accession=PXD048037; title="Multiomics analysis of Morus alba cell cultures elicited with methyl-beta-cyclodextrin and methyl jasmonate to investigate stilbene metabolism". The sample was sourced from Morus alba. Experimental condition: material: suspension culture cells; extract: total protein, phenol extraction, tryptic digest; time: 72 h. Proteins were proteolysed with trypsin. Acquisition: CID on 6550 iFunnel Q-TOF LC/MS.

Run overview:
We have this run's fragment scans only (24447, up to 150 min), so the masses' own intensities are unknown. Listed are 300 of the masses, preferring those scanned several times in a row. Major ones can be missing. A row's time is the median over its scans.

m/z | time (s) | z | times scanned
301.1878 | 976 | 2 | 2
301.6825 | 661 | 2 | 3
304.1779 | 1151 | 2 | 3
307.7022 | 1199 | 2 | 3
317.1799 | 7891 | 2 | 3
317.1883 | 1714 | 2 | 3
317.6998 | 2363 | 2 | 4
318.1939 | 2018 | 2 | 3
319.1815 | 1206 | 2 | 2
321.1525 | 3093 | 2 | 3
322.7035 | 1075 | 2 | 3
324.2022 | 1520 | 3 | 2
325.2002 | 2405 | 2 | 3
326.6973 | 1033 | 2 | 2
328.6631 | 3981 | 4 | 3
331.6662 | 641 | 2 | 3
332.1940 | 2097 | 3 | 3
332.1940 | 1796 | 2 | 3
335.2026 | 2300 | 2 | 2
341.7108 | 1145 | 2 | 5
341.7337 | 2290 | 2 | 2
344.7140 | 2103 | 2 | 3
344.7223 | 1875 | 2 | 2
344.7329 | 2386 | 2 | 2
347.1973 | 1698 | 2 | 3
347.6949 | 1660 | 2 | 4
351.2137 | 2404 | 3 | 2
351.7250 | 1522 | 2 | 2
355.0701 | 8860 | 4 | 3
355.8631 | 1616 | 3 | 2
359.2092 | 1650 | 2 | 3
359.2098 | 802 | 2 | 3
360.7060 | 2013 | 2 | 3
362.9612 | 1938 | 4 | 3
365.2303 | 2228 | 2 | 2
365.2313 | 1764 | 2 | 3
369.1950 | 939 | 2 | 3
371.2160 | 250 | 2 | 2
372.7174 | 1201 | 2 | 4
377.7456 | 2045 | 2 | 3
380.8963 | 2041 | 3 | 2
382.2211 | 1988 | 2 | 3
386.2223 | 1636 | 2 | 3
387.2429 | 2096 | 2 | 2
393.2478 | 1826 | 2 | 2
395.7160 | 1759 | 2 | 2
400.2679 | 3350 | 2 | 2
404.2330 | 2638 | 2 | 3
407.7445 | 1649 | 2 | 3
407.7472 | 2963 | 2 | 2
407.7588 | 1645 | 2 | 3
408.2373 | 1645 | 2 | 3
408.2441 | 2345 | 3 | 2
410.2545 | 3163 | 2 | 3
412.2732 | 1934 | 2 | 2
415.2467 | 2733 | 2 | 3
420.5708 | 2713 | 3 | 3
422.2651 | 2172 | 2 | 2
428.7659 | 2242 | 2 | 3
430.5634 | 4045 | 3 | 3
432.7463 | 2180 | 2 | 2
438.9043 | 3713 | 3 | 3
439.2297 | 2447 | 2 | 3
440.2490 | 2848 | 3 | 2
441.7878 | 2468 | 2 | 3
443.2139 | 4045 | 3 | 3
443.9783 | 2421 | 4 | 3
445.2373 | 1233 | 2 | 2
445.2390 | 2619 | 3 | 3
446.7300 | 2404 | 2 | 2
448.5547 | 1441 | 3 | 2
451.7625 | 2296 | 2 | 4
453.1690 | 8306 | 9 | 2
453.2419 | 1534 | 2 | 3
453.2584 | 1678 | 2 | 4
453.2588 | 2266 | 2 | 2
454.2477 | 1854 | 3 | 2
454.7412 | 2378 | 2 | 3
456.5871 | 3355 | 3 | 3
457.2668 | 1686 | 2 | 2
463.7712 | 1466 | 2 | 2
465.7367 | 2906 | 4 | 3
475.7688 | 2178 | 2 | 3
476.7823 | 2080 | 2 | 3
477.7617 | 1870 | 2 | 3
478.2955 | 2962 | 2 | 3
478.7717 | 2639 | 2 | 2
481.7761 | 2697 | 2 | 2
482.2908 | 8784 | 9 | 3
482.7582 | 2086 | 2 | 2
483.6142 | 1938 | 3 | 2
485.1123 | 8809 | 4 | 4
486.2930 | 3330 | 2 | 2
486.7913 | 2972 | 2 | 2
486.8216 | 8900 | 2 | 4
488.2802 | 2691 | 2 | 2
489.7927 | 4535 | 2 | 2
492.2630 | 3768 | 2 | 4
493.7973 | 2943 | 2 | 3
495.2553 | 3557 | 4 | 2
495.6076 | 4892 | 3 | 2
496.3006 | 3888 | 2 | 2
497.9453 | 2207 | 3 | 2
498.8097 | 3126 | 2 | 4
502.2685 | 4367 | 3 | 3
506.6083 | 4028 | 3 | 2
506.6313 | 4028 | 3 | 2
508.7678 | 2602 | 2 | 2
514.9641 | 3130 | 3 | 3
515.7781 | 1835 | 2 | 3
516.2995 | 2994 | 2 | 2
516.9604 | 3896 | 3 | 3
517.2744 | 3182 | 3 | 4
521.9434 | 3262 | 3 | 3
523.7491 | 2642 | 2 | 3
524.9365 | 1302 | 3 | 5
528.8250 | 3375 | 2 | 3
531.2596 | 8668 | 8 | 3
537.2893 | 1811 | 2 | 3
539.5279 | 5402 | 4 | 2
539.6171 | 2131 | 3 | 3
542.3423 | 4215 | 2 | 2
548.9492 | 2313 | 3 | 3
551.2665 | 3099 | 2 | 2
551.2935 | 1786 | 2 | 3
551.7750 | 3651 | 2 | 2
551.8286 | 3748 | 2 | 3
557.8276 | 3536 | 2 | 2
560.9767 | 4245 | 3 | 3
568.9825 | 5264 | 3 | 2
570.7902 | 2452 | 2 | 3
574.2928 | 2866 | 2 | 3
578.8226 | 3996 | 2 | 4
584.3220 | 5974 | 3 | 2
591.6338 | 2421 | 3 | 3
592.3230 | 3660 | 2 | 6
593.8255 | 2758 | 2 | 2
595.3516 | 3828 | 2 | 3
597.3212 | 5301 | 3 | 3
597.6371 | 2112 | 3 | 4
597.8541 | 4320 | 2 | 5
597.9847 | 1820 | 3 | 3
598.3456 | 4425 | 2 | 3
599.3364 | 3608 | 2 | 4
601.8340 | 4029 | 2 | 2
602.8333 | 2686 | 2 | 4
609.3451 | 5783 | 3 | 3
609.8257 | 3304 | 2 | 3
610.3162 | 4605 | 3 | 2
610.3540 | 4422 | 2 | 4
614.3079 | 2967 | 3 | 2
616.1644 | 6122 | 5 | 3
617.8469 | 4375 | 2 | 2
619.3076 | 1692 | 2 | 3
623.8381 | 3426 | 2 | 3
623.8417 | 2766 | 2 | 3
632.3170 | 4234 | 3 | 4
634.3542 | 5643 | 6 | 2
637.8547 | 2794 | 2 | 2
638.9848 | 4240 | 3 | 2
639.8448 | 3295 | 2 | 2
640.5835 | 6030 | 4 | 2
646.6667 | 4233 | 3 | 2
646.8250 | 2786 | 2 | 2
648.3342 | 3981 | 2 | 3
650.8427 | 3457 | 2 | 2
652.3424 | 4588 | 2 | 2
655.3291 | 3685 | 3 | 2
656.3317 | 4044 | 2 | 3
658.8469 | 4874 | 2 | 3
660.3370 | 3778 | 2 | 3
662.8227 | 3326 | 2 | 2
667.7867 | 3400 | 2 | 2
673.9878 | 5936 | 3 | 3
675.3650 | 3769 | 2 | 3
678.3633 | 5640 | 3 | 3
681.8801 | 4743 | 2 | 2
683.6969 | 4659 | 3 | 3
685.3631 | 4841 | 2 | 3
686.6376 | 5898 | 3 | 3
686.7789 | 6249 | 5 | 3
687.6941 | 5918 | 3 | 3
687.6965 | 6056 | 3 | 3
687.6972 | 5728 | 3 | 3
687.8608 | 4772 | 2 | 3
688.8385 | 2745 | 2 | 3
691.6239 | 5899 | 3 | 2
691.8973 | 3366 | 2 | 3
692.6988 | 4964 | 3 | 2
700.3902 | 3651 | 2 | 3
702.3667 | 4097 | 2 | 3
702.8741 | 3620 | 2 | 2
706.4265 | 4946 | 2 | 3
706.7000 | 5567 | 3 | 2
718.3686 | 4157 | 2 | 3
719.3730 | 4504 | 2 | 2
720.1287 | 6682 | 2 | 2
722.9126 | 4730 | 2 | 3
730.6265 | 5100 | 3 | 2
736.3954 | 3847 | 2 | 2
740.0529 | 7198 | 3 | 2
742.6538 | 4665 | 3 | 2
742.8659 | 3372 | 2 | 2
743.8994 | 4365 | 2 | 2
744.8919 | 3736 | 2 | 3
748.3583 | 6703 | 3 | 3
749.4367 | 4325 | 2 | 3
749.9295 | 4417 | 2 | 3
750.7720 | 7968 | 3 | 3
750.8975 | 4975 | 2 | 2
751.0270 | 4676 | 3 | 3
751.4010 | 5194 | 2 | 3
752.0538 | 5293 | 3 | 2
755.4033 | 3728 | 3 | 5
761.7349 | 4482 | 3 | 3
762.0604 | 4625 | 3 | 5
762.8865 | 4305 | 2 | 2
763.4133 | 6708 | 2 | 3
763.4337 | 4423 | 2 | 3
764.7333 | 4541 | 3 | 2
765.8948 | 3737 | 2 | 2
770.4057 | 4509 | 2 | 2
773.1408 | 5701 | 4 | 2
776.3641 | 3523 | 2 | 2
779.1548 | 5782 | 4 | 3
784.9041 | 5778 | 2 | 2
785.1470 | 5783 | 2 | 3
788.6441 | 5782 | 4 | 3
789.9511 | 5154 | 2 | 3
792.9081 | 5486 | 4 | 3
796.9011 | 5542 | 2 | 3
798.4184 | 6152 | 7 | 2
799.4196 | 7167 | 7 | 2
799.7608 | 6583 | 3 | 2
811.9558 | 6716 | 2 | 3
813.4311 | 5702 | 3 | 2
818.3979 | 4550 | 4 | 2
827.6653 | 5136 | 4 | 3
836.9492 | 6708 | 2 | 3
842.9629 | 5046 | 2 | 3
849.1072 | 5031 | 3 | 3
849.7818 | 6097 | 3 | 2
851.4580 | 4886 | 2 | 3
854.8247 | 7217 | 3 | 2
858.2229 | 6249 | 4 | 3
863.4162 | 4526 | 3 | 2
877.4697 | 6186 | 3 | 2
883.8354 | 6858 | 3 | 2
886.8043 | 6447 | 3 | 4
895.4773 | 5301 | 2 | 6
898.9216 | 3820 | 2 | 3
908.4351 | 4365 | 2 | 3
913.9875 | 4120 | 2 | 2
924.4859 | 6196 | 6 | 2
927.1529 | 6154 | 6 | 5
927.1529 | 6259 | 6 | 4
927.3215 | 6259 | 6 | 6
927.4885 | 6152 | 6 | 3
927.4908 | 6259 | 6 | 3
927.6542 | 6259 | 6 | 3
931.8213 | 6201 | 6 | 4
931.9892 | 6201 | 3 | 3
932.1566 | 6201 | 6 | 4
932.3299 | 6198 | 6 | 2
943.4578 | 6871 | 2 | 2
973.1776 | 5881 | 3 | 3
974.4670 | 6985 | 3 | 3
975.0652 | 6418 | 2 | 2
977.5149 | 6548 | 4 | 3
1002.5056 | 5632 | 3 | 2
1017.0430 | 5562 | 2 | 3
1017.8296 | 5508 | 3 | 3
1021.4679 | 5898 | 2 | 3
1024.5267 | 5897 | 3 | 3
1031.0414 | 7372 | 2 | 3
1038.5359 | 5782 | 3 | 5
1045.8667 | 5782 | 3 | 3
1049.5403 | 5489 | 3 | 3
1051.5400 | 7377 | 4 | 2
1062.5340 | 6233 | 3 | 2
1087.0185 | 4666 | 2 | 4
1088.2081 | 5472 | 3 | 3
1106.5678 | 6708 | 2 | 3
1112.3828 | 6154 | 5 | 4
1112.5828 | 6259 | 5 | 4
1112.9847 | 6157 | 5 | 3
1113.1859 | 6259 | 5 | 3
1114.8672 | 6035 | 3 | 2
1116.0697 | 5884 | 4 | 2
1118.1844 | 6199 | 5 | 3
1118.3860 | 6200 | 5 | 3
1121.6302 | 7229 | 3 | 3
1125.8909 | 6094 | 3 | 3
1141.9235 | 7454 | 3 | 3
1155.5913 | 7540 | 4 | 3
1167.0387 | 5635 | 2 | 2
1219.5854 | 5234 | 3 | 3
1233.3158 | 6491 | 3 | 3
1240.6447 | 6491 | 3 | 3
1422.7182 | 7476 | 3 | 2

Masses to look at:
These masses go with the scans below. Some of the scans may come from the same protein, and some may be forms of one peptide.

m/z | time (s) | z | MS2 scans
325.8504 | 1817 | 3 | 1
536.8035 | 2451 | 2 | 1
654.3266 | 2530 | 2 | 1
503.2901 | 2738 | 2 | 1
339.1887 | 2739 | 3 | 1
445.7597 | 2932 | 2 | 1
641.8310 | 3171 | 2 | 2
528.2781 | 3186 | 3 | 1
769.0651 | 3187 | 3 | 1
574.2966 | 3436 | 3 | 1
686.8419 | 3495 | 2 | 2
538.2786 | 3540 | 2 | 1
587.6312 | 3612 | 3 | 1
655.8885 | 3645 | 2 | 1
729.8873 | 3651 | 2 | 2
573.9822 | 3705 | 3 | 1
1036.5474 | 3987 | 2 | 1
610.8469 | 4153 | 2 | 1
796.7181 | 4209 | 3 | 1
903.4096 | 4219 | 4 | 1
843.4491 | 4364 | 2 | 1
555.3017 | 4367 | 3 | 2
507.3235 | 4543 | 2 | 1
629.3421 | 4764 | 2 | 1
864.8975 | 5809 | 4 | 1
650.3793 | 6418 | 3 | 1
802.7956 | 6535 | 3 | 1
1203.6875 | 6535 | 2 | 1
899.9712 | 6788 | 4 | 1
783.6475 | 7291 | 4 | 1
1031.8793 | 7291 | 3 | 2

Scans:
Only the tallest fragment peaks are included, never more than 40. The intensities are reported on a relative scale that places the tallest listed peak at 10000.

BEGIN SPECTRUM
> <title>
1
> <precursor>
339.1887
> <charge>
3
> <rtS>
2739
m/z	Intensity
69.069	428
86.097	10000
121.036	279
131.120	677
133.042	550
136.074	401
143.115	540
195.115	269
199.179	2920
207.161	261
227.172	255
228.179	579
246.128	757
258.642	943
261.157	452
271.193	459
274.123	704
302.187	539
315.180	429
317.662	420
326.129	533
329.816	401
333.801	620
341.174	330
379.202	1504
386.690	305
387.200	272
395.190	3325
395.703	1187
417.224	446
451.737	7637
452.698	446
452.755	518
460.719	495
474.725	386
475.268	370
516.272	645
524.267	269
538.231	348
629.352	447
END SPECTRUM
Peak identities: y3 (379.202), y4 (516.272), y4^2 (258.642), y5 (629.352), y5^2 (315.180), y6^2 (395.190), y7^2 (451.737), b2 (227.172), b3 (387.200), a2 (199.179), int. LC[Carbamidomethyl]-CO (246.128), int. LC[Carbamidomethyl] (274.123), int. LC[Carbamidomethyl]LH (524.267), L/I immonium (86.097), C(cam) immonium (133.042)
Proposed peptide: ILC[Carbamidomethyl]LHGFR
Match probability: 99%
Protein: Serine hydrolase domain-containing protein (L484_027968, W9S7T3, Morus notabilis)

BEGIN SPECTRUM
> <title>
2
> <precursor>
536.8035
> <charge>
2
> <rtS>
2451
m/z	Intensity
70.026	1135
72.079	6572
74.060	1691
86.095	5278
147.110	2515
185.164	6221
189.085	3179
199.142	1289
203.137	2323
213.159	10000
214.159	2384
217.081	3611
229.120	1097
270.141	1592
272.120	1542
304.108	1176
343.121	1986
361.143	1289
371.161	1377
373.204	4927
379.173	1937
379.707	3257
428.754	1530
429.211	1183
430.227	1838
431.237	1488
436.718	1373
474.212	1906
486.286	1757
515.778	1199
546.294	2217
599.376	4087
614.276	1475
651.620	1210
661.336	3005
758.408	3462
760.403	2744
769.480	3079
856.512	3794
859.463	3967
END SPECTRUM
Peak identities: y1 (147.110), y3 (373.204), y4 (486.286), y5 (599.376), y7 (769.480), y8 (856.512), y8^2 (428.754), b2 (217.081), b3 (304.108), b5 (474.212), b4-H2O (343.121), a1 (74.060), a2 (189.085), L/I immonium (86.095)
Proposed peptide: TN[Deamidated]SGIILPEK
Match probability: 90%
Protein: Protein groES (L484_013551, W9R2W1, Morus notabilis)

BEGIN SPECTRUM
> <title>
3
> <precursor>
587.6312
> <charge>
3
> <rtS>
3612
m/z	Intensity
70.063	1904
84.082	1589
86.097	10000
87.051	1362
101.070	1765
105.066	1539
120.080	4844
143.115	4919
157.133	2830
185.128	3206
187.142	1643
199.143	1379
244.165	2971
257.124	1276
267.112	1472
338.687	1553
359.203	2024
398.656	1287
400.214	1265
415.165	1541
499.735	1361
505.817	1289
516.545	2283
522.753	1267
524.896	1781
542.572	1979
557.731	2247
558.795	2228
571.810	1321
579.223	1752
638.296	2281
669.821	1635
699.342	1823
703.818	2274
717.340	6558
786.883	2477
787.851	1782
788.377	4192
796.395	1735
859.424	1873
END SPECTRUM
Peak identities: y2 (244.165), y7 (717.340), y8 (788.377), y9 (859.424), y11^2 (522.753), y16-H2O^2 (786.883), a2 (143.115), int. AI-CO (157.133), int. AI (185.128), int. ANA (257.124), P immonium (70.063), L/I immonium (86.097), Q immonium (101.070), F immonium (120.080)
Proposed peptide: GIFSQAIANAAGSEEAPK
Match probability: 90%
Protein: Chaperone protein (L484_004713, W9RSC3, Morus notabilis)

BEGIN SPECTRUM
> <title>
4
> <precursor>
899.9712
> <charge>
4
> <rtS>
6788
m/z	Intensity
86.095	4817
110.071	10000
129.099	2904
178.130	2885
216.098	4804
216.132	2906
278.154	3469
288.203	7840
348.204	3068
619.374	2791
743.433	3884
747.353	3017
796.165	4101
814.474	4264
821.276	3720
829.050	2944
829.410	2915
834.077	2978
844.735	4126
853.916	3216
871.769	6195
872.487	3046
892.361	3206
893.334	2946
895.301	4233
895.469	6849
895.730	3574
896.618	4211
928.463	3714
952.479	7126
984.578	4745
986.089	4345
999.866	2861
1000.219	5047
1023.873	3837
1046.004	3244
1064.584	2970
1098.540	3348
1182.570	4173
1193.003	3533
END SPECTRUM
Peak identities: y2 (288.203), y6 (743.433), y7 (814.474), y9 (984.578), y28^3 (999.866), b2 (216.098), b24^3 (834.077), b25^3 (871.769), b27^3 (928.463), b15-H2O^2 (747.353), prec-H2O^4 (895.469), prec-NH3^4 (895.730), int. PLH (348.204), L/I immonium (86.095), H immonium (110.071)
Proposed peptide: TNEAIATAHELAMSAGHAQFTPLHLAVALINDLR
Match probability: 60%
Protein: Chaperone protein (L484_004713, W9RSC3, Morus notabilis), if the peptide is right

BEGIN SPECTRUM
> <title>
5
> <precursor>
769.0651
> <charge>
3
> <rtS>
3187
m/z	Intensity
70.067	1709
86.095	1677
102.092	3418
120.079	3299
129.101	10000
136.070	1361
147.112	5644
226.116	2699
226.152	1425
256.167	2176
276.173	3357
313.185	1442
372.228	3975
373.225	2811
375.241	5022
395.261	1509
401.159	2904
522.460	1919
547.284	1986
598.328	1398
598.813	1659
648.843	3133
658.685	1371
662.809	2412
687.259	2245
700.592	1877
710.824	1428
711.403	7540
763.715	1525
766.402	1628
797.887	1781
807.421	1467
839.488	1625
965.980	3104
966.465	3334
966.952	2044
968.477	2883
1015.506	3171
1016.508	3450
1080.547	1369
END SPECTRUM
Peak identities: y1 (147.112), y3 (372.228), y6 (711.403), y7 (839.488), y10^2 (598.328), y17^2 (965.980), y18^2 (1015.506), b2 (276.173), b3 (375.241), b5 (547.284), b14^2 (797.887), y1-H2O (129.101), int. PQ (226.116), P immonium (70.067), L/I immonium (86.095), F immonium (120.079)
Proposed peptide: FKVGDEVYGDINEKPLEPQK
Match probability: 90%
Protein: Quinone oxidoreductase-like protein (L484_020498, W9SPT9, Morus notabilis)

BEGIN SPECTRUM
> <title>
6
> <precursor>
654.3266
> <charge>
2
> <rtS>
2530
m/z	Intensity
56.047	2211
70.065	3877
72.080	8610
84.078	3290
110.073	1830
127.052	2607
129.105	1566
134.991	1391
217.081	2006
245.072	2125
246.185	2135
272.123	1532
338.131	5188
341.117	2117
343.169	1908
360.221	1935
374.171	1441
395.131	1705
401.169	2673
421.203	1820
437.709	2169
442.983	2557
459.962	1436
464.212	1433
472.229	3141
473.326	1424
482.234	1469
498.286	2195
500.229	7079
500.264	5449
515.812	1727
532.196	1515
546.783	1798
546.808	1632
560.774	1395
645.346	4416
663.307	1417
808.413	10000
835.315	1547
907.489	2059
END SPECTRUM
Peak identities: y2 (246.185), y3 (360.221), y6 (645.346), y7 (808.413), y8 (907.489), b3 (272.123), b4 (401.169), b5 (500.229), b6 (663.307), a2 (129.105), V immonium (72.080)
Proposed peptide: VGDEVYGDINVK
Match probability: 99%
Protein: a variant or close relative of Quinone oxidoreductase-like protein (L484_020498, W9SPT9, Morus notabilis)

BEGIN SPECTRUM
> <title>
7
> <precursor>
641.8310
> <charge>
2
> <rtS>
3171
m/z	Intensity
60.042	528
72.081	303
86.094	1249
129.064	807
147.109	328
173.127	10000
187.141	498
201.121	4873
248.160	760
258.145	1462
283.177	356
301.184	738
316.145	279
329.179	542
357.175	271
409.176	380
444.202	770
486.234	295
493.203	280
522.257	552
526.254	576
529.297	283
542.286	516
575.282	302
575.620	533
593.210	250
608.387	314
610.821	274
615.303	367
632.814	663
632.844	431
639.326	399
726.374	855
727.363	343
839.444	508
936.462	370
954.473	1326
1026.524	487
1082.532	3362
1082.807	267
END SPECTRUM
Peak identities: y2 (248.160), y4 (526.254), y5 (639.326), y6 (726.374), y7 (839.444), y8 (954.473), y10 (1082.532), b2 (201.121), b3 (258.145), b4 (329.179), b5 (444.202), y8-H2O (936.462), a2 (173.127), a4 (301.184), prec-H2O^2 (632.814), int. GA (129.064), int. LGAD (357.175), L/I immonium (86.094)
Proposed peptide: SLGADLSIDYTK
Match probability: 99%
Protein: Quinone oxidoreductase-like protein (L484_020498, W9SPT9, Morus notabilis)

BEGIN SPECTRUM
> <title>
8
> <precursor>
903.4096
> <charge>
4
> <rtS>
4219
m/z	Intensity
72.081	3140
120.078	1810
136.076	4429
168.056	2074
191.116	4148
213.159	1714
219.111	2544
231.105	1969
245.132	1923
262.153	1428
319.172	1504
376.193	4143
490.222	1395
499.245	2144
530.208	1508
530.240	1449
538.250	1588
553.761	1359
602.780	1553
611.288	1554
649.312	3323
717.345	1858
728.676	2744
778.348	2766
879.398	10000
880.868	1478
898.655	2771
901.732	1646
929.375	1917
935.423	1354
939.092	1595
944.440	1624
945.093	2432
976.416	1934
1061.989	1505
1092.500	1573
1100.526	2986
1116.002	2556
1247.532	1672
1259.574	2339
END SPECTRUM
Peak identities: y2 (262.153), y3 (319.172), y4 (376.193), y6 (649.312), y7 (778.348), y8 (879.398), y10 (1092.500), b2 (219.111), b6 (717.345), b11 (1247.532), b17^3 (611.288), b26^3 (945.093), y10-NH3^2 (538.250), y12-H2O (1259.574), a2 (191.116), V immonium (72.081), F immonium (120.078)
Proposed peptide: AFFDVHEQEGSHPGGVHLEMT[Formyl]GQNVTEC[Carbamidomethyl]IGGSR
Match probability: 20%
Lower-ranked matches: AFFDVHEQEGS[Formyl]HPGGVHLEMTGQNVTEC[Carbamidomethyl]IGGSR, probability 10%
The doubt is over which residue is modified.
Protein: Phospho-2-dehydro-3-deoxyheptonate aldolase (L484_012737, W9RWI1, Morus notabilis), if the peptide is right

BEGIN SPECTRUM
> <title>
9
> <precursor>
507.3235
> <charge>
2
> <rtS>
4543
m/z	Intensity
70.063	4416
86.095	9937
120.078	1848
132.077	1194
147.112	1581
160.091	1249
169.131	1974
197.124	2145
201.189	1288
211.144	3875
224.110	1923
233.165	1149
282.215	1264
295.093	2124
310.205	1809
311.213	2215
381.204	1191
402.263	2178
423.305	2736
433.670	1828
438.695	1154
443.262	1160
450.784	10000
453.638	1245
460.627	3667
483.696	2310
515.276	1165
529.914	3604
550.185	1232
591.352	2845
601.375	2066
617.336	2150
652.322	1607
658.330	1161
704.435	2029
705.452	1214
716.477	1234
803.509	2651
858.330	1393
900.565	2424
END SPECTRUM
Peak identities: y1 (147.112), y5 (591.352), y6 (704.435), y7 (803.509), y7^2 (402.263), y8 (900.565), y8^2 (450.784), b2 (211.144), b4 (423.305), a3 (282.215), P immonium (70.063), L/I immonium (86.095)
Proposed peptide: LPVLIISMK
Match probability: 99%
Protein: AB hydrolase-1 domain-containing protein (L484_007260, W9RC74, Morus notabilis)

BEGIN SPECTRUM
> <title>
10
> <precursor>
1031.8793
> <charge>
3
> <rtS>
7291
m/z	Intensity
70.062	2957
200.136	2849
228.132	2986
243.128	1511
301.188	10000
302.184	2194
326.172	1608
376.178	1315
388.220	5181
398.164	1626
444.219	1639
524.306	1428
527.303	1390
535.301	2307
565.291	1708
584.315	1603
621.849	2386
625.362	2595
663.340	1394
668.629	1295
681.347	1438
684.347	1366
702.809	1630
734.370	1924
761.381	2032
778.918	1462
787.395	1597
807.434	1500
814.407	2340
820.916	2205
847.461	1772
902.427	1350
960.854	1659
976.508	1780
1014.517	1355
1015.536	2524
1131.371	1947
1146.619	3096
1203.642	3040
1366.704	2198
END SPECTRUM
Peak identities: y3 (301.188), y4 (388.220), y6 (663.340), y7 (734.370), y8 (847.461), y9 (976.508), y11 (1146.619), y12 (1203.642), y13 (1366.704), b2 (228.132), b7 (761.381), y11-NH3^2 (565.291), b4-H2O (444.219), b8-H2O (814.407), b9-NH3 (902.427), b10-H2O (1014.517), a2 (200.136), int. PLALE (524.306), P immonium (70.062)
Proposed peptide: NLSFVEAASLPLALETAYGGLELAQFSPGK
Match probability: 90%
Protein: Quinone oxidoreductase-like protein (L484_020498, W9SPT9, Morus notabilis)

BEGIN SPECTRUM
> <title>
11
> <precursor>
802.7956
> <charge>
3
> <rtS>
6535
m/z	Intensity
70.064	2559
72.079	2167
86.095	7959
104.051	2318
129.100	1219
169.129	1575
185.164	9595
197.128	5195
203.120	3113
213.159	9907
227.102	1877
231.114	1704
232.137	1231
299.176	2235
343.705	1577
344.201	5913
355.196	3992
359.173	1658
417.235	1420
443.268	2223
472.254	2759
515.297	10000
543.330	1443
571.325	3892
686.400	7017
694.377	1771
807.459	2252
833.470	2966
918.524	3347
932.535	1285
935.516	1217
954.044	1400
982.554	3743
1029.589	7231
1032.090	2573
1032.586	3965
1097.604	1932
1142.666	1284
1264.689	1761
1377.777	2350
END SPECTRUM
Peak identities: y2 (232.137), y6 (686.400), y6^2 (343.705), y7 (833.470), y7^2 (417.235), y8 (932.535), y9 (1029.589), y9^2 (515.297), y10 (1142.666), y16^2 (918.524), y17^2 (954.044), y18^2 (982.554), y19^2 (1032.090), y20^2 (1097.604), b2 (213.159), b3 (344.201), b4 (443.268), b6 (571.325), b12 (1264.689), b13 (1377.777), a2 (185.164), a6 (543.330), int. PV (197.128), int. VM-CO (203.120), int. PE (227.102), int. VM (231.114), int. PEK (355.196), int. MVGA (359.173), int. PEKPLE (694.377), P immonium (70.064), V immonium (72.079), L/I immonium (86.095), M immonium (104.051), y19^2 13C (1032.586)
Proposed peptide: LVMVGAPEKPLELPVFPLLMGR
Match probability: 99%
Protein: mannitol dehydrogenase (L484_002334, W9R066, Morus notabilis)

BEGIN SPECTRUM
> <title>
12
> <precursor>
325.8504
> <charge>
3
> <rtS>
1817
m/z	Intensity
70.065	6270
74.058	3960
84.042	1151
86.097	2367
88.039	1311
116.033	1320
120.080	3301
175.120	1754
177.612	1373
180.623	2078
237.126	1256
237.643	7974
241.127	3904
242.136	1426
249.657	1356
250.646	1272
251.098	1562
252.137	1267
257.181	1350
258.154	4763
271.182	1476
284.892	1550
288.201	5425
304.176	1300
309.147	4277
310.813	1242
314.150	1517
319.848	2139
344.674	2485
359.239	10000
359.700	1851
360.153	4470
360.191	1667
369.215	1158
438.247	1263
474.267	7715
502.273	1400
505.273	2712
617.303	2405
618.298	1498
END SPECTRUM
Peak identities: y1 (175.120), y2 (288.201), y3 (359.239), y4 (474.267), y6^2 (359.700), b2 (258.154), b4 (502.273), b5 (617.303), b6^2 (344.674), b2-NH3 (241.127), prec-H2O^3 (319.848), int. PFD (360.153), P immonium (70.065), L/I immonium (86.097), D immonium (88.039), F immonium (120.080)
Proposed peptide: TRPFDAIR
Match probability: 99%
Protein: Phospho-2-dehydro-3-deoxyheptonate aldolase (L484_012737, W9RWI1, Morus notabilis)

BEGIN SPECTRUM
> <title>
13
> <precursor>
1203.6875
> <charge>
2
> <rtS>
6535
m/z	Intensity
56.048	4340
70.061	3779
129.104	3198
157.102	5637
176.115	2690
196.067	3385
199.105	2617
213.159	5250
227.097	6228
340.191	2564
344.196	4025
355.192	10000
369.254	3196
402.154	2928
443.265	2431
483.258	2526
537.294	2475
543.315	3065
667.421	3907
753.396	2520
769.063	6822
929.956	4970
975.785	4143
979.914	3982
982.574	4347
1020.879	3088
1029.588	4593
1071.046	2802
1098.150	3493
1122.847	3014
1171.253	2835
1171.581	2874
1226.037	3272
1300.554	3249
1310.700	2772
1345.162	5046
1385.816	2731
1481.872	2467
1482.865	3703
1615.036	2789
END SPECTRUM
Same neutral mass as scan 11, at another charge and at about the same time. Shared peaks include scan 11's b2, b3, b4, y9 and y18^2.
Peak identities: y9 (1029.588), y13 (1481.872), y18^2 (982.574), b2 (213.159), b3 (344.196), b4 (443.265), y13 13C (1482.865)
Proposed peptide: LVMVGAPEKPLELPVFPLLMGR
Match probability: 60%
Protein: mannitol dehydrogenase (L484_002334, W9R066, Morus notabilis), if the peptide is right

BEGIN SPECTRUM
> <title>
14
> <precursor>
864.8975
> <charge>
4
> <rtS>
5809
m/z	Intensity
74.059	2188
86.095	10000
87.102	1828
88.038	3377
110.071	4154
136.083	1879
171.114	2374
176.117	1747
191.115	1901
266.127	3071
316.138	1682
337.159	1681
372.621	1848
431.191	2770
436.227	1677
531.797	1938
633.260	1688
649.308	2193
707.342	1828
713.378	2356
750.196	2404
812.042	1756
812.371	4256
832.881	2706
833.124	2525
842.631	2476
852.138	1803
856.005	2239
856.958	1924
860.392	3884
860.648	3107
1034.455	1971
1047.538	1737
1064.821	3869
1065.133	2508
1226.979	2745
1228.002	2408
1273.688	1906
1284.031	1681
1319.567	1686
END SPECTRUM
Peak identities: none
Proposed peptide: unassigned

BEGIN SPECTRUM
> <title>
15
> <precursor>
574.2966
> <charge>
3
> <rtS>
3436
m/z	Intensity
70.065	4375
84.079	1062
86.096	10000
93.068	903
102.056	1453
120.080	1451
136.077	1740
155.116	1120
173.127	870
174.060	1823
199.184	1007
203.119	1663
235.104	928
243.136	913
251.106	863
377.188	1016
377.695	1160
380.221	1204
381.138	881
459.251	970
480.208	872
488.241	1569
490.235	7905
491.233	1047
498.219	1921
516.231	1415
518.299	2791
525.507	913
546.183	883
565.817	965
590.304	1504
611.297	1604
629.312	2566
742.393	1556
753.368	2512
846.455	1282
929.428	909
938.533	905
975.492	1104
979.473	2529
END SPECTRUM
Peak identities: y6 (590.304), y7 (753.368), y7^2 (377.188), y9 (979.473), y9^2 (490.235), b5 (516.231), b6 (629.312), b7 (742.393), y4-NH3 (459.251), b5-H2O (498.219), b6-H2O (611.297), a1 (102.056), P immonium (70.065), K-NH3 immonium (84.079), L/I immonium (86.096), Y immonium (136.077)
Proposed peptide: EGETVLLPEYGGTEVK
Match probability: 90%
Protein: Protein groES (L484_013551, W9R2W1, Morus notabilis)

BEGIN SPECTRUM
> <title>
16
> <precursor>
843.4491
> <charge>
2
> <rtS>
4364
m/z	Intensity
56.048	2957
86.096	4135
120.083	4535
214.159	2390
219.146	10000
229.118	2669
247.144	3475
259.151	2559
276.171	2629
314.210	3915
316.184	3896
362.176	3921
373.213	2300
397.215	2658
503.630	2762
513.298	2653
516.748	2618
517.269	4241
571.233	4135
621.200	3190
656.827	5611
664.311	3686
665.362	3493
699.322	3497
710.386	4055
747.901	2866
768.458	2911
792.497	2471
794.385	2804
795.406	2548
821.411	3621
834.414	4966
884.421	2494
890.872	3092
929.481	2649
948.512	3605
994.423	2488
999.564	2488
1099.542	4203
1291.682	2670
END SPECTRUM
Peak identities: none
Proposed peptide: unknown

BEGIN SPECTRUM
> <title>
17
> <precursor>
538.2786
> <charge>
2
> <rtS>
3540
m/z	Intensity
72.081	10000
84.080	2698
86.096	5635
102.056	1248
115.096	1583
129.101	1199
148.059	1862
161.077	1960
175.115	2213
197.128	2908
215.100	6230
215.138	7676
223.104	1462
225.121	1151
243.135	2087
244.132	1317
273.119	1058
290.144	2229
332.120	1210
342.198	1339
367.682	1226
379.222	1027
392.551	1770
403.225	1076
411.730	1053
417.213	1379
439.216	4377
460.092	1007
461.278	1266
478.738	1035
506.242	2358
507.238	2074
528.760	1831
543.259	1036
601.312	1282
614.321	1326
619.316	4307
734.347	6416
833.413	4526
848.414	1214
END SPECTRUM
Peak identities: y1 (175.115), y2 (290.144), y3 (403.225), y4 (506.242), y5 (619.316), y6 (734.347), y6^2 (367.682), y7 (833.413), y7^2 (417.213), b2 (243.135), b3 (342.198), y2-NH3 (273.119), y5-H2O (601.312), b2-H2O (225.121), b4-H2O (439.216), a1 (102.056), a2 (215.138), int. VD (215.100), V immonium (72.081), L/I immonium (86.096)
Proposed peptide: EIVDLCLDR
Match probability: 99%
Protein: Tubulin alpha chain (L484_007755, W9RQM0, Morus notabilis)

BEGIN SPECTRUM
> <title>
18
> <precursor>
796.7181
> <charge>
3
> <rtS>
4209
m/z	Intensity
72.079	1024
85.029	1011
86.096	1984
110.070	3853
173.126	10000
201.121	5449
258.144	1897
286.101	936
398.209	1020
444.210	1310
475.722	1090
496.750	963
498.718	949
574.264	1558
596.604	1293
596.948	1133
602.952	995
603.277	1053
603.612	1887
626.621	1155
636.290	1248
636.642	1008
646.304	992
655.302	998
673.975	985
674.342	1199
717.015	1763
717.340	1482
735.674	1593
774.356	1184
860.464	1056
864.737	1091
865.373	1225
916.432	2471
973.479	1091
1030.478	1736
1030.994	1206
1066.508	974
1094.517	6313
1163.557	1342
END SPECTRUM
Against scan 7, the neutral mass is about 1105.49 Da heavier. The peaks in common include that scan's b2, b3 and b5.
Peak identities: y15^2 (916.432), y17^2 (1030.478), y19^2 (1094.517), b2 (201.121), b3 (258.144), b5 (444.210), y6-NH3 (717.340), a2 (173.126), L/I immonium (86.096)
Proposed peptide: SLGADLSIDYTKENFEELSEK
Match probability: 90%
Protein: Quinone oxidoreductase-like protein (L484_020498, W9SPT9, Morus notabilis)

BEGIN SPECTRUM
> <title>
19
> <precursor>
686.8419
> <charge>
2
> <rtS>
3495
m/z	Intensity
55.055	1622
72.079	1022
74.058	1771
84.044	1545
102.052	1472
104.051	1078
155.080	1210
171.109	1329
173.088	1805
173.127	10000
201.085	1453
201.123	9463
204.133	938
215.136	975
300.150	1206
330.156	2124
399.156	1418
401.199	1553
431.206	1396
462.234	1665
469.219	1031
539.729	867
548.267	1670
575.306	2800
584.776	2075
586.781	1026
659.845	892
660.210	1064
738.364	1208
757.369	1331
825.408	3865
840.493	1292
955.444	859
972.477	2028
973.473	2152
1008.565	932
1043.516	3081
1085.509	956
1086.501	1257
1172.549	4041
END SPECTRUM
Peak identities: y4 (462.234), y5 (575.306), y6 (738.364), y7 (825.408), y8 (972.477), y9 (1043.516), y10 (1172.549), y10^2 (586.781), b2 (201.123), b4 (401.199), b5 (548.267), y8-NH3 (955.444), a2 (173.127), int. EA (201.085), V immonium (72.079), E-H2O immonium (84.044), y8 13C (973.473)
Proposed peptide: TVEAFSYLETGR
Match probability: 99%
Protein: Quinone oxidoreductase-like protein (L484_020498, W9SPT9, Morus notabilis)

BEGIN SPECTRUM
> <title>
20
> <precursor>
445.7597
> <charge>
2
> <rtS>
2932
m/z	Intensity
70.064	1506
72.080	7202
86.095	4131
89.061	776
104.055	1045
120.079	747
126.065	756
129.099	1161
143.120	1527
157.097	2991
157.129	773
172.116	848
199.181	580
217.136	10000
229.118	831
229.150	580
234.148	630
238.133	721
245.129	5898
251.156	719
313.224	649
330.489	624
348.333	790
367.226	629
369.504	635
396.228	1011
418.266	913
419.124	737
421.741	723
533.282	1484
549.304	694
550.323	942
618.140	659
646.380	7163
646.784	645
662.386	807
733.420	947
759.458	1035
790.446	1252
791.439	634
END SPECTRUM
Peak identities: y2 (234.148), y4 (418.266), y5 (533.282), y6 (646.380), y7 (759.458), b2 (245.129), a2 (217.136), int. LD (229.118), L/I immonium (86.095), M immonium (104.055)
Proposed peptide: MILDAISK
Match probability: 90%
Protein: Mitochondrial import receptor subunit TOM20 (L484_010770, W9SIJ1, Morus notabilis)

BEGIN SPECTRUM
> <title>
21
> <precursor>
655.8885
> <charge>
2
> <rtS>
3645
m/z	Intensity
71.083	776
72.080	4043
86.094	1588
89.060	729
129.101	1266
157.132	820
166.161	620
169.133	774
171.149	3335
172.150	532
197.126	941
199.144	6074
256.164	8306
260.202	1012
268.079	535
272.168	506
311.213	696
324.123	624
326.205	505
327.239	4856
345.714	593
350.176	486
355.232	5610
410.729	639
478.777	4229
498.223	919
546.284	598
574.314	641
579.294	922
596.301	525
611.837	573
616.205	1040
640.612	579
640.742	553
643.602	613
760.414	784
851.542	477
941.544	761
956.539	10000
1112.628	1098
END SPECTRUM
Peak identities: y2 (260.202), y5 (546.284), y7 (760.414), y9 (956.539), y9^2 (478.777), y11 (1112.628), b2 (199.144), b3 (256.164), b4 (355.232), y1-H2O (129.101), a2 (171.149), a4 (327.239), int. VP-CO (169.133), int. VP (197.126), V immonium (72.080), L/I immonium (86.094), a2 13C (172.150)
Proposed peptide: VVGVPVTLNGDLK
Match probability: 99%
Protein: Pyrophosphate--fructose 6-phosphate 1-phosphotransferase subunit alpha (PFP-ALPHA, W9QWQ4, Morus notabilis)

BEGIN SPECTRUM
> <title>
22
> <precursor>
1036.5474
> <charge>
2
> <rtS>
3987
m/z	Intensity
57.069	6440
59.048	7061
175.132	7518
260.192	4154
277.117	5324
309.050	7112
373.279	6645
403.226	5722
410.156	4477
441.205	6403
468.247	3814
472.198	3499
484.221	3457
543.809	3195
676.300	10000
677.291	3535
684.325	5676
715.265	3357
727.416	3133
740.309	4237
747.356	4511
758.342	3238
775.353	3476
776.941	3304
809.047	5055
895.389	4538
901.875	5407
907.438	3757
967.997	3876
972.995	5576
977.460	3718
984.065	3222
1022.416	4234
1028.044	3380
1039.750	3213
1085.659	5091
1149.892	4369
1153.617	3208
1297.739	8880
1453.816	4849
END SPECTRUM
Peak identities: y2 (260.192), y3 (373.279), y9 (1085.659), y11 (1297.739), y13 (1453.816), y13^2 (727.416), y14^2 (776.941), b2 (277.117), b6 (676.300), b7 (775.353), b7-NH3 (758.342), prec-NH3^2 (1028.044), int. EENV (472.198)
Proposed peptide: FEENVGVPDLKEDQVLIK
Match probability: 90%
Protein: Quinone oxidoreductase-like protein (L484_020498, W9SPT9, Morus notabilis)

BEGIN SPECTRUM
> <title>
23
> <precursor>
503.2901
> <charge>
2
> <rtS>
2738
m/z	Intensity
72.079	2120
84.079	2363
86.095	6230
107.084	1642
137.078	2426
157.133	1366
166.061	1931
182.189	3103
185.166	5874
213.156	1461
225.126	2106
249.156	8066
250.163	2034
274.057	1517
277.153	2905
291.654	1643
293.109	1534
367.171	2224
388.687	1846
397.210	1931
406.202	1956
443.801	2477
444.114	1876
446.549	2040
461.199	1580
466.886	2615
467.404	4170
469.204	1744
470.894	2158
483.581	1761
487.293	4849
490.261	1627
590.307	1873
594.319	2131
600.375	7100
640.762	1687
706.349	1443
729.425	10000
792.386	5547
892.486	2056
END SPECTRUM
Peak identities: y4 (487.293), y5 (600.375), y6 (729.425), y7 (892.486), b2 (277.153), b3 (406.202), b5 (590.307), a2 (249.156), L/I immonium (86.095)
Proposed peptide: IYEIALQR
Match probability: 99%
Protein: Haloacid dehalogenase-like hydrolase domain-containing protein 3 (L484_003872, W9RRW5, Morus notabilis)

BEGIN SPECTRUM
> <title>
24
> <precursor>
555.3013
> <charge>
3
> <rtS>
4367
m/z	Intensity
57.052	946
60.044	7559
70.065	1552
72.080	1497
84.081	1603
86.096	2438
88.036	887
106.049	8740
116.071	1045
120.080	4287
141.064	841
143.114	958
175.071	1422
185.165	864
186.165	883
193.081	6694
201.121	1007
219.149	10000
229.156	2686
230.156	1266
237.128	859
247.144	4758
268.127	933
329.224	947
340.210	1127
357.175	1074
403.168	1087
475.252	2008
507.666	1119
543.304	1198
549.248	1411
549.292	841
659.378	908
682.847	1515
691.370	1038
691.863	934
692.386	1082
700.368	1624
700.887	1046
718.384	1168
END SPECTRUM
Peak identities: y1 (106.049), y2 (193.081), y6 (549.248), b2 (247.144), b4 (475.252), b6 (659.378), b13^2 (700.887), y2-H2O (175.071), y14-H2O^2 (700.368), a2 (219.149), prec-H2O^3 (549.292), int. PSTA (357.175), S immonium (60.044), P immonium (70.065), V immonium (72.080), K-NH3 immonium (84.081), L/I immonium (86.096), F immonium (120.080)
Proposed peptide: FVIDIANTLKPSTASS
Match probability: 90%
Protein: mannitol dehydrogenase (L484_002334, W9R066, Morus notabilis)

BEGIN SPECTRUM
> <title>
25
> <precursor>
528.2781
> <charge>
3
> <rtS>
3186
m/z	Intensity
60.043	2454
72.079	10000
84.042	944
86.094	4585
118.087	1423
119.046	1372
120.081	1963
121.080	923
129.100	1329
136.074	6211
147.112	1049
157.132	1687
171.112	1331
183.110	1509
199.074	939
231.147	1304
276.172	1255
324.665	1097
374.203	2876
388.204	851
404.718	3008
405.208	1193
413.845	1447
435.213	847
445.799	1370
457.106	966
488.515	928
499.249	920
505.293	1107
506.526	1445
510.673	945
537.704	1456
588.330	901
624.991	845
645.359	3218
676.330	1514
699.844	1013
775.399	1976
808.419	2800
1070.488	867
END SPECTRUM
Against scan 6, the neutral mass is about 275.17 Da heavier. Recurring here: scan 6's y6 and y7. Moved by the same mass: that scan's b4 to 676.330 (b6 here), b5 to 775.399 (b7 here).
Peak identities: y1 (147.112), y5 (588.330), y6 (645.359), y7 (808.419), y7^2 (404.718), b2 (276.172), b6 (676.330), b7 (775.399), b7^2 (388.204), V immonium (72.079), L/I immonium (86.094), F immonium (120.081), Y immonium (136.074)
Proposed peptide: FKVGDEVYGDINVK
Match probability: 90%
Protein: a variant or close relative of Quinone oxidoreductase-like protein (L484_020498, W9SPT9, Morus notabilis)

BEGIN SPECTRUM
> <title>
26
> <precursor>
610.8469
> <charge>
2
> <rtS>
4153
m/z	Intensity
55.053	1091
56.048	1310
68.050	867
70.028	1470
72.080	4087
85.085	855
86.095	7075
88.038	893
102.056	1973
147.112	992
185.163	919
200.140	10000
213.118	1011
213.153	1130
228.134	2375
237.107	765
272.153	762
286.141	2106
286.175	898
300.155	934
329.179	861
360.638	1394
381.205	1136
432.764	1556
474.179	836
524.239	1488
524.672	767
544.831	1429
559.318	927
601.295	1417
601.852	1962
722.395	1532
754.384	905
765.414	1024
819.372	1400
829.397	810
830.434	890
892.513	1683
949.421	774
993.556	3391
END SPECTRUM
Peak identities: y1 (147.112), y6 (722.395), y8 (892.513), y9 (993.556), b2 (228.134), b3 (329.179), y10-H2O^2 (544.831), a2 (200.140), prec-H2O^2 (601.852), V immonium (72.080), L/I immonium (86.095), E immonium (102.056)
Proposed peptide: NITGLVELYAK
Match probability: 90%
Protein: Sucrose synthase (L484_011123, W9QMM2, Morus notabilis)

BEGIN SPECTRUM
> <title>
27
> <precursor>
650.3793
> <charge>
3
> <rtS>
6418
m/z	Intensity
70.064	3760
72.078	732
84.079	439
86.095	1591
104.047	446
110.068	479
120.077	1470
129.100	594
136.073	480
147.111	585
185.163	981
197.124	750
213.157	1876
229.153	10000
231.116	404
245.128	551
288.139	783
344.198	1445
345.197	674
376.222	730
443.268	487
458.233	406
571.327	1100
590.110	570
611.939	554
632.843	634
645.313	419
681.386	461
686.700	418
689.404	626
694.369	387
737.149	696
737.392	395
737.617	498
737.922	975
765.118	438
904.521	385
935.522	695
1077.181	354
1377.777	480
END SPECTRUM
Against scan 11, the neutral mass is about 457.25 Da lighter. The peaks in common include scan 11's b2, b3, b4, b6 and b13. Shifted by that mass: that scan's y6 to 229.153 (y2 here), y7 to 376.222 (y3 here).
Peak identities: y2 (229.153), y3 (376.222), b2 (213.157), b3 (344.198), b4 (443.268), b6 (571.327), b12^2 (632.843), b13 (1377.777), b13^2 (689.404), b14^2 (737.922), y12-NH3^2 (681.386), a2 (185.163), int. VM (231.116), int. FP (245.128), int. MVG (288.139), P immonium (70.064), V immonium (72.078), L/I immonium (86.095)
Proposed peptide: LVMVGAPEKPLELPVFPL
Match probability: 99%
Protein: mannitol dehydrogenase (L484_002334, W9R066, Morus notabilis)

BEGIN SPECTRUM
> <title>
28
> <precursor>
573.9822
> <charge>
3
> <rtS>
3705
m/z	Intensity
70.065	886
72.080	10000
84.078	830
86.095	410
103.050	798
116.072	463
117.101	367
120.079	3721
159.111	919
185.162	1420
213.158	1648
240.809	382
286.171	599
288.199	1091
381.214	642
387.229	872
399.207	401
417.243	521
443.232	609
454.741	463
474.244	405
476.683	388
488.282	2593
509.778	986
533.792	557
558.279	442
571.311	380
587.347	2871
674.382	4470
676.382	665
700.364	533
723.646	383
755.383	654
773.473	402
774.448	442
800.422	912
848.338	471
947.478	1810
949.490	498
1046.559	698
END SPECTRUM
Peak identities: y2 (288.199), y3 (417.243), y4 (488.282), y5 (587.347), y6 (674.382), y7^2 (387.229), b2 (213.158), b5 (571.311), b8 (800.422), b9 (947.478), b9^2 (474.244), b10 (1046.559), a2 (185.162), V immonium (72.080), L/I immonium (86.095), F immonium (120.079)
Proposed peptide: VLDKDATGFVSVAELR
Match probability: 99%
Protein: Putative calcium-binding protein CML13 (L484_023229, W9RYP5, Morus notabilis)

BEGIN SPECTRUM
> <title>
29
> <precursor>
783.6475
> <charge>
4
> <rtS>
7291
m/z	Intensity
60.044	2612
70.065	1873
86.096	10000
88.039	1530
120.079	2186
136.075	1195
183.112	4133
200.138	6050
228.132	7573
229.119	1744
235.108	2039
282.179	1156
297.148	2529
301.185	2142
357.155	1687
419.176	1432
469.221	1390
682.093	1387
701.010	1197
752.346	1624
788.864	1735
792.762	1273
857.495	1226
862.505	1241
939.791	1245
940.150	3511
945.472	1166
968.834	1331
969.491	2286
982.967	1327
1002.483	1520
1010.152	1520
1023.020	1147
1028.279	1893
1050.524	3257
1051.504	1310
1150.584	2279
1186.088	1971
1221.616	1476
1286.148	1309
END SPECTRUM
Peak identities: y3 (301.185), y15^2 (788.864), y18^2 (945.472), y20^2 (1050.524), y22^2 (1150.584), y23^2 (1186.088), y24^2 (1221.616), y25^2 (1286.148), b2 (228.132), a2 (200.138), int. VE (229.119), int. SF (235.108), int. PLA (282.179), S immonium (60.044), P immonium (70.065), L/I immonium (86.096), F immonium (120.079), Y immonium (136.075)
Proposed peptide: NLSFVEAASLPLALETAYGGLELAQFSPGK plus a potassium ion in place of a proton (+37.956 Da), site not determined
Match probability: 40%
Protein: Quinone oxidoreductase-like protein (L484_020498, W9SPT9, Morus notabilis), if the peptide is right

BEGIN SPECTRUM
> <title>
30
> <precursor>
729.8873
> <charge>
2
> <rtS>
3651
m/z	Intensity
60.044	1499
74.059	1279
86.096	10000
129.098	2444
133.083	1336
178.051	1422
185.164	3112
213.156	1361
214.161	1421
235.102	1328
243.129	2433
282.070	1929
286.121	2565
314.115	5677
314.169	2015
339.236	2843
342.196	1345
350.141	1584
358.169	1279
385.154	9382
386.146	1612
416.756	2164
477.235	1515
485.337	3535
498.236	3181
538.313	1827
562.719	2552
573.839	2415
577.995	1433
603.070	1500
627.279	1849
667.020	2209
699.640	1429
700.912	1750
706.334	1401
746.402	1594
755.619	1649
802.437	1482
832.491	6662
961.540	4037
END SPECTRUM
Peak identities: y8 (802.437), b2 (213.156), b3 (342.196), a2 (185.164), L/I immonium (86.096)
Proposed peptide: IVEWEGGELIGEK
Match probability: 90%
Protein: Beta-glucosidase 42 (L484_011799, W9SBV6, Morus notabilis)

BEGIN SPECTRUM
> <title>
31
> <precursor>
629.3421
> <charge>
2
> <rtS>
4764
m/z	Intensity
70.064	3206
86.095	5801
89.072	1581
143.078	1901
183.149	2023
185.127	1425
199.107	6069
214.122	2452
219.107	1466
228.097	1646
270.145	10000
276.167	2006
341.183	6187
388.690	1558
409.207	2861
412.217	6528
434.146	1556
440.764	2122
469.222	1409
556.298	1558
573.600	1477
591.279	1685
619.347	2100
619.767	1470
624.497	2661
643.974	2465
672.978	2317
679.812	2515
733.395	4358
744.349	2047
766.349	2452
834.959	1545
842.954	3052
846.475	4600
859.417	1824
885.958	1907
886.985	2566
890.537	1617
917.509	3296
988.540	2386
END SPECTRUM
Peak identities: y3 (409.207), y5 (619.347), y6 (733.395), y7 (846.475), y8 (917.509), y9 (988.540), b2 (199.107), b3 (270.145), b4 (341.183), b5 (412.217), int. AL (185.127), P immonium (70.064), L/I immonium (86.095)
Proposed peptide: [Formyl]-VAAAALNPIDFK
Match probability: 90%
Protein: Quinone oxidoreductase-like protein (L484_020498, W9SPT9, Morus notabilis)

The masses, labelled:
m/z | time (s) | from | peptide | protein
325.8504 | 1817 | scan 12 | TRPFDAIR | Phospho-2-dehydro-3-deoxyheptonate aldolase (W9RWI1)
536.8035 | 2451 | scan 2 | TN[Deamidated]SGIILPEK | Protein groES (W9R2W1)
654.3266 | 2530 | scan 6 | VGDEVYGDINVK | a variant or close relative of Quinone oxidoreductase-like protein (W9SPT9)
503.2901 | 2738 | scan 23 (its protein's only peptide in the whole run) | IYEIALQR | Haloacid dehalogenase-like hydrolase domain-containing protein 3 (W9RRW5) (rests on one peptide)
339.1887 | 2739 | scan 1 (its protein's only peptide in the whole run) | ILC[Carbamidomethyl]LHGFR | Serine hydrolase domain-containing protein (W9S7T3) (rests on one peptide)
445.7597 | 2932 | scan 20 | MILDAISK | Mitochondrial import receptor subunit TOM20 (W9SIJ1)
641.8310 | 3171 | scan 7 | SLGADLSIDYTK | Quinone oxidoreductase-like protein (W9SPT9)
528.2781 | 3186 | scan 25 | FKVGDEVYGDINVK | a variant or close relative of Quinone oxidoreductase-like protein (W9SPT9)
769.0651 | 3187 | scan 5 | FKVGDEVYGDINEKPLEPQK | Quinone oxidoreductase-like protein (W9SPT9)
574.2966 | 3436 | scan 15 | EGETVLLPEYGGTEVK | Protein groES (W9R2W1)
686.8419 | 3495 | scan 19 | TVEAFSYLETGR | Quinone oxidoreductase-like protein (W9SPT9)
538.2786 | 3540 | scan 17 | EIVDLCLDR | Tubulin alpha chain (W9RQM0)
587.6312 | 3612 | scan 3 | GIFSQAIANAAGSEEAPK | Chaperone protein (W9RSC3)
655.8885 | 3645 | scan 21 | VVGVPVTLNGDLK | PFP-ALPHA
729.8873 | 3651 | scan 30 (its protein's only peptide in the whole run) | IVEWEGGELIGEK | Beta-glucosidase 42 (W9SBV6) (rests on one peptide)
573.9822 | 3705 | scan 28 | VLDKDATGFVSVAELR | Putative calcium-binding protein CML13 (W9RYP5)
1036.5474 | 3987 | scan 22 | FEENVGVPDLKEDQVLIK | Quinone oxidoreductase-like protein (W9SPT9)
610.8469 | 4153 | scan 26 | NITGLVELYAK | Sucrose synthase (W9QMM2)
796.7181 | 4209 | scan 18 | SLGADLSIDYTKENFEELSEK | Quinone oxidoreductase-like protein (W9SPT9)
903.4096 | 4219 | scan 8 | AFFDVHEQEGSHPGGVHLEMT[Formyl]GQNVTEC[Carbamidomethyl]IGGSR (only a guess) | Phospho-2-dehydro-3-deoxyheptonate aldolase (W9RWI1), if the peptide is right
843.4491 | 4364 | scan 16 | no label | -
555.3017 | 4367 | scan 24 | FVIDIANTLKPSTASS | mannitol dehydrogenase (W9R066)
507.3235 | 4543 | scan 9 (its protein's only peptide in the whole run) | LPVLIISMK | AB hydrolase-1 domain-containing protein (W9RC74) (rests on one peptide)
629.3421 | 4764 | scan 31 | [Formyl]-VAAAALNPIDFK | Quinone oxidoreductase-like protein (W9SPT9)
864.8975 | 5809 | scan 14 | no label | -
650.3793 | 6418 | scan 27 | LVMVGAPEKPLELPVFPL | mannitol dehydrogenase (W9R066)
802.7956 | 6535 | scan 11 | LVMVGAPEKPLELPVFPLLMGR | mannitol dehydrogenase (W9R066)
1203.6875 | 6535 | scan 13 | LVMVGAPEKPLELPVFPLLMGR (uncertain) | mannitol dehydrogenase (W9R066), if the peptide is right
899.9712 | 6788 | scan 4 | TNEAIATAHELAMSAGHAQFTPLHLAVALINDLR (uncertain) | Chaperone protein (W9RSC3), if the peptide is right
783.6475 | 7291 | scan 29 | NLSFVEAASLPLALETAYGGLELAQFSPGK, carrying a potassium ion in place of a proton (+37.956 Da) at an undetermined site (only a guess) | Quinone oxidoreductase-like protein (W9SPT9), if the peptide is right
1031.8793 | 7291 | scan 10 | NLSFVEAASLPLALETAYGGLELAQFSPGK | Quinone oxidoreductase-like protein (W9SPT9)

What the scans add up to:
- Scans 2 and 15: 2 peptides of Protein groES (L484_013551, W9R2W1, Morus notabilis). These scans cover residues 23-32 and 62-77 of its 97 residues.
- Scans 5, 6, 7, 10, 18, 19, 22, 25 and 31: 9 peptides of Quinone oxidoreductase-like protein (L484_020498, W9SPT9, Morus notabilis) or of its close relatives. Scan 29 may belong here too.
- Scans 11, 24 and 27: 3 peptides of mannitol dehydrogenase (L484_002334, W9R066, Morus notabilis). These scans cover residues 274-295 and 349-364 of its 364 residues. Scan 13 may belong here too.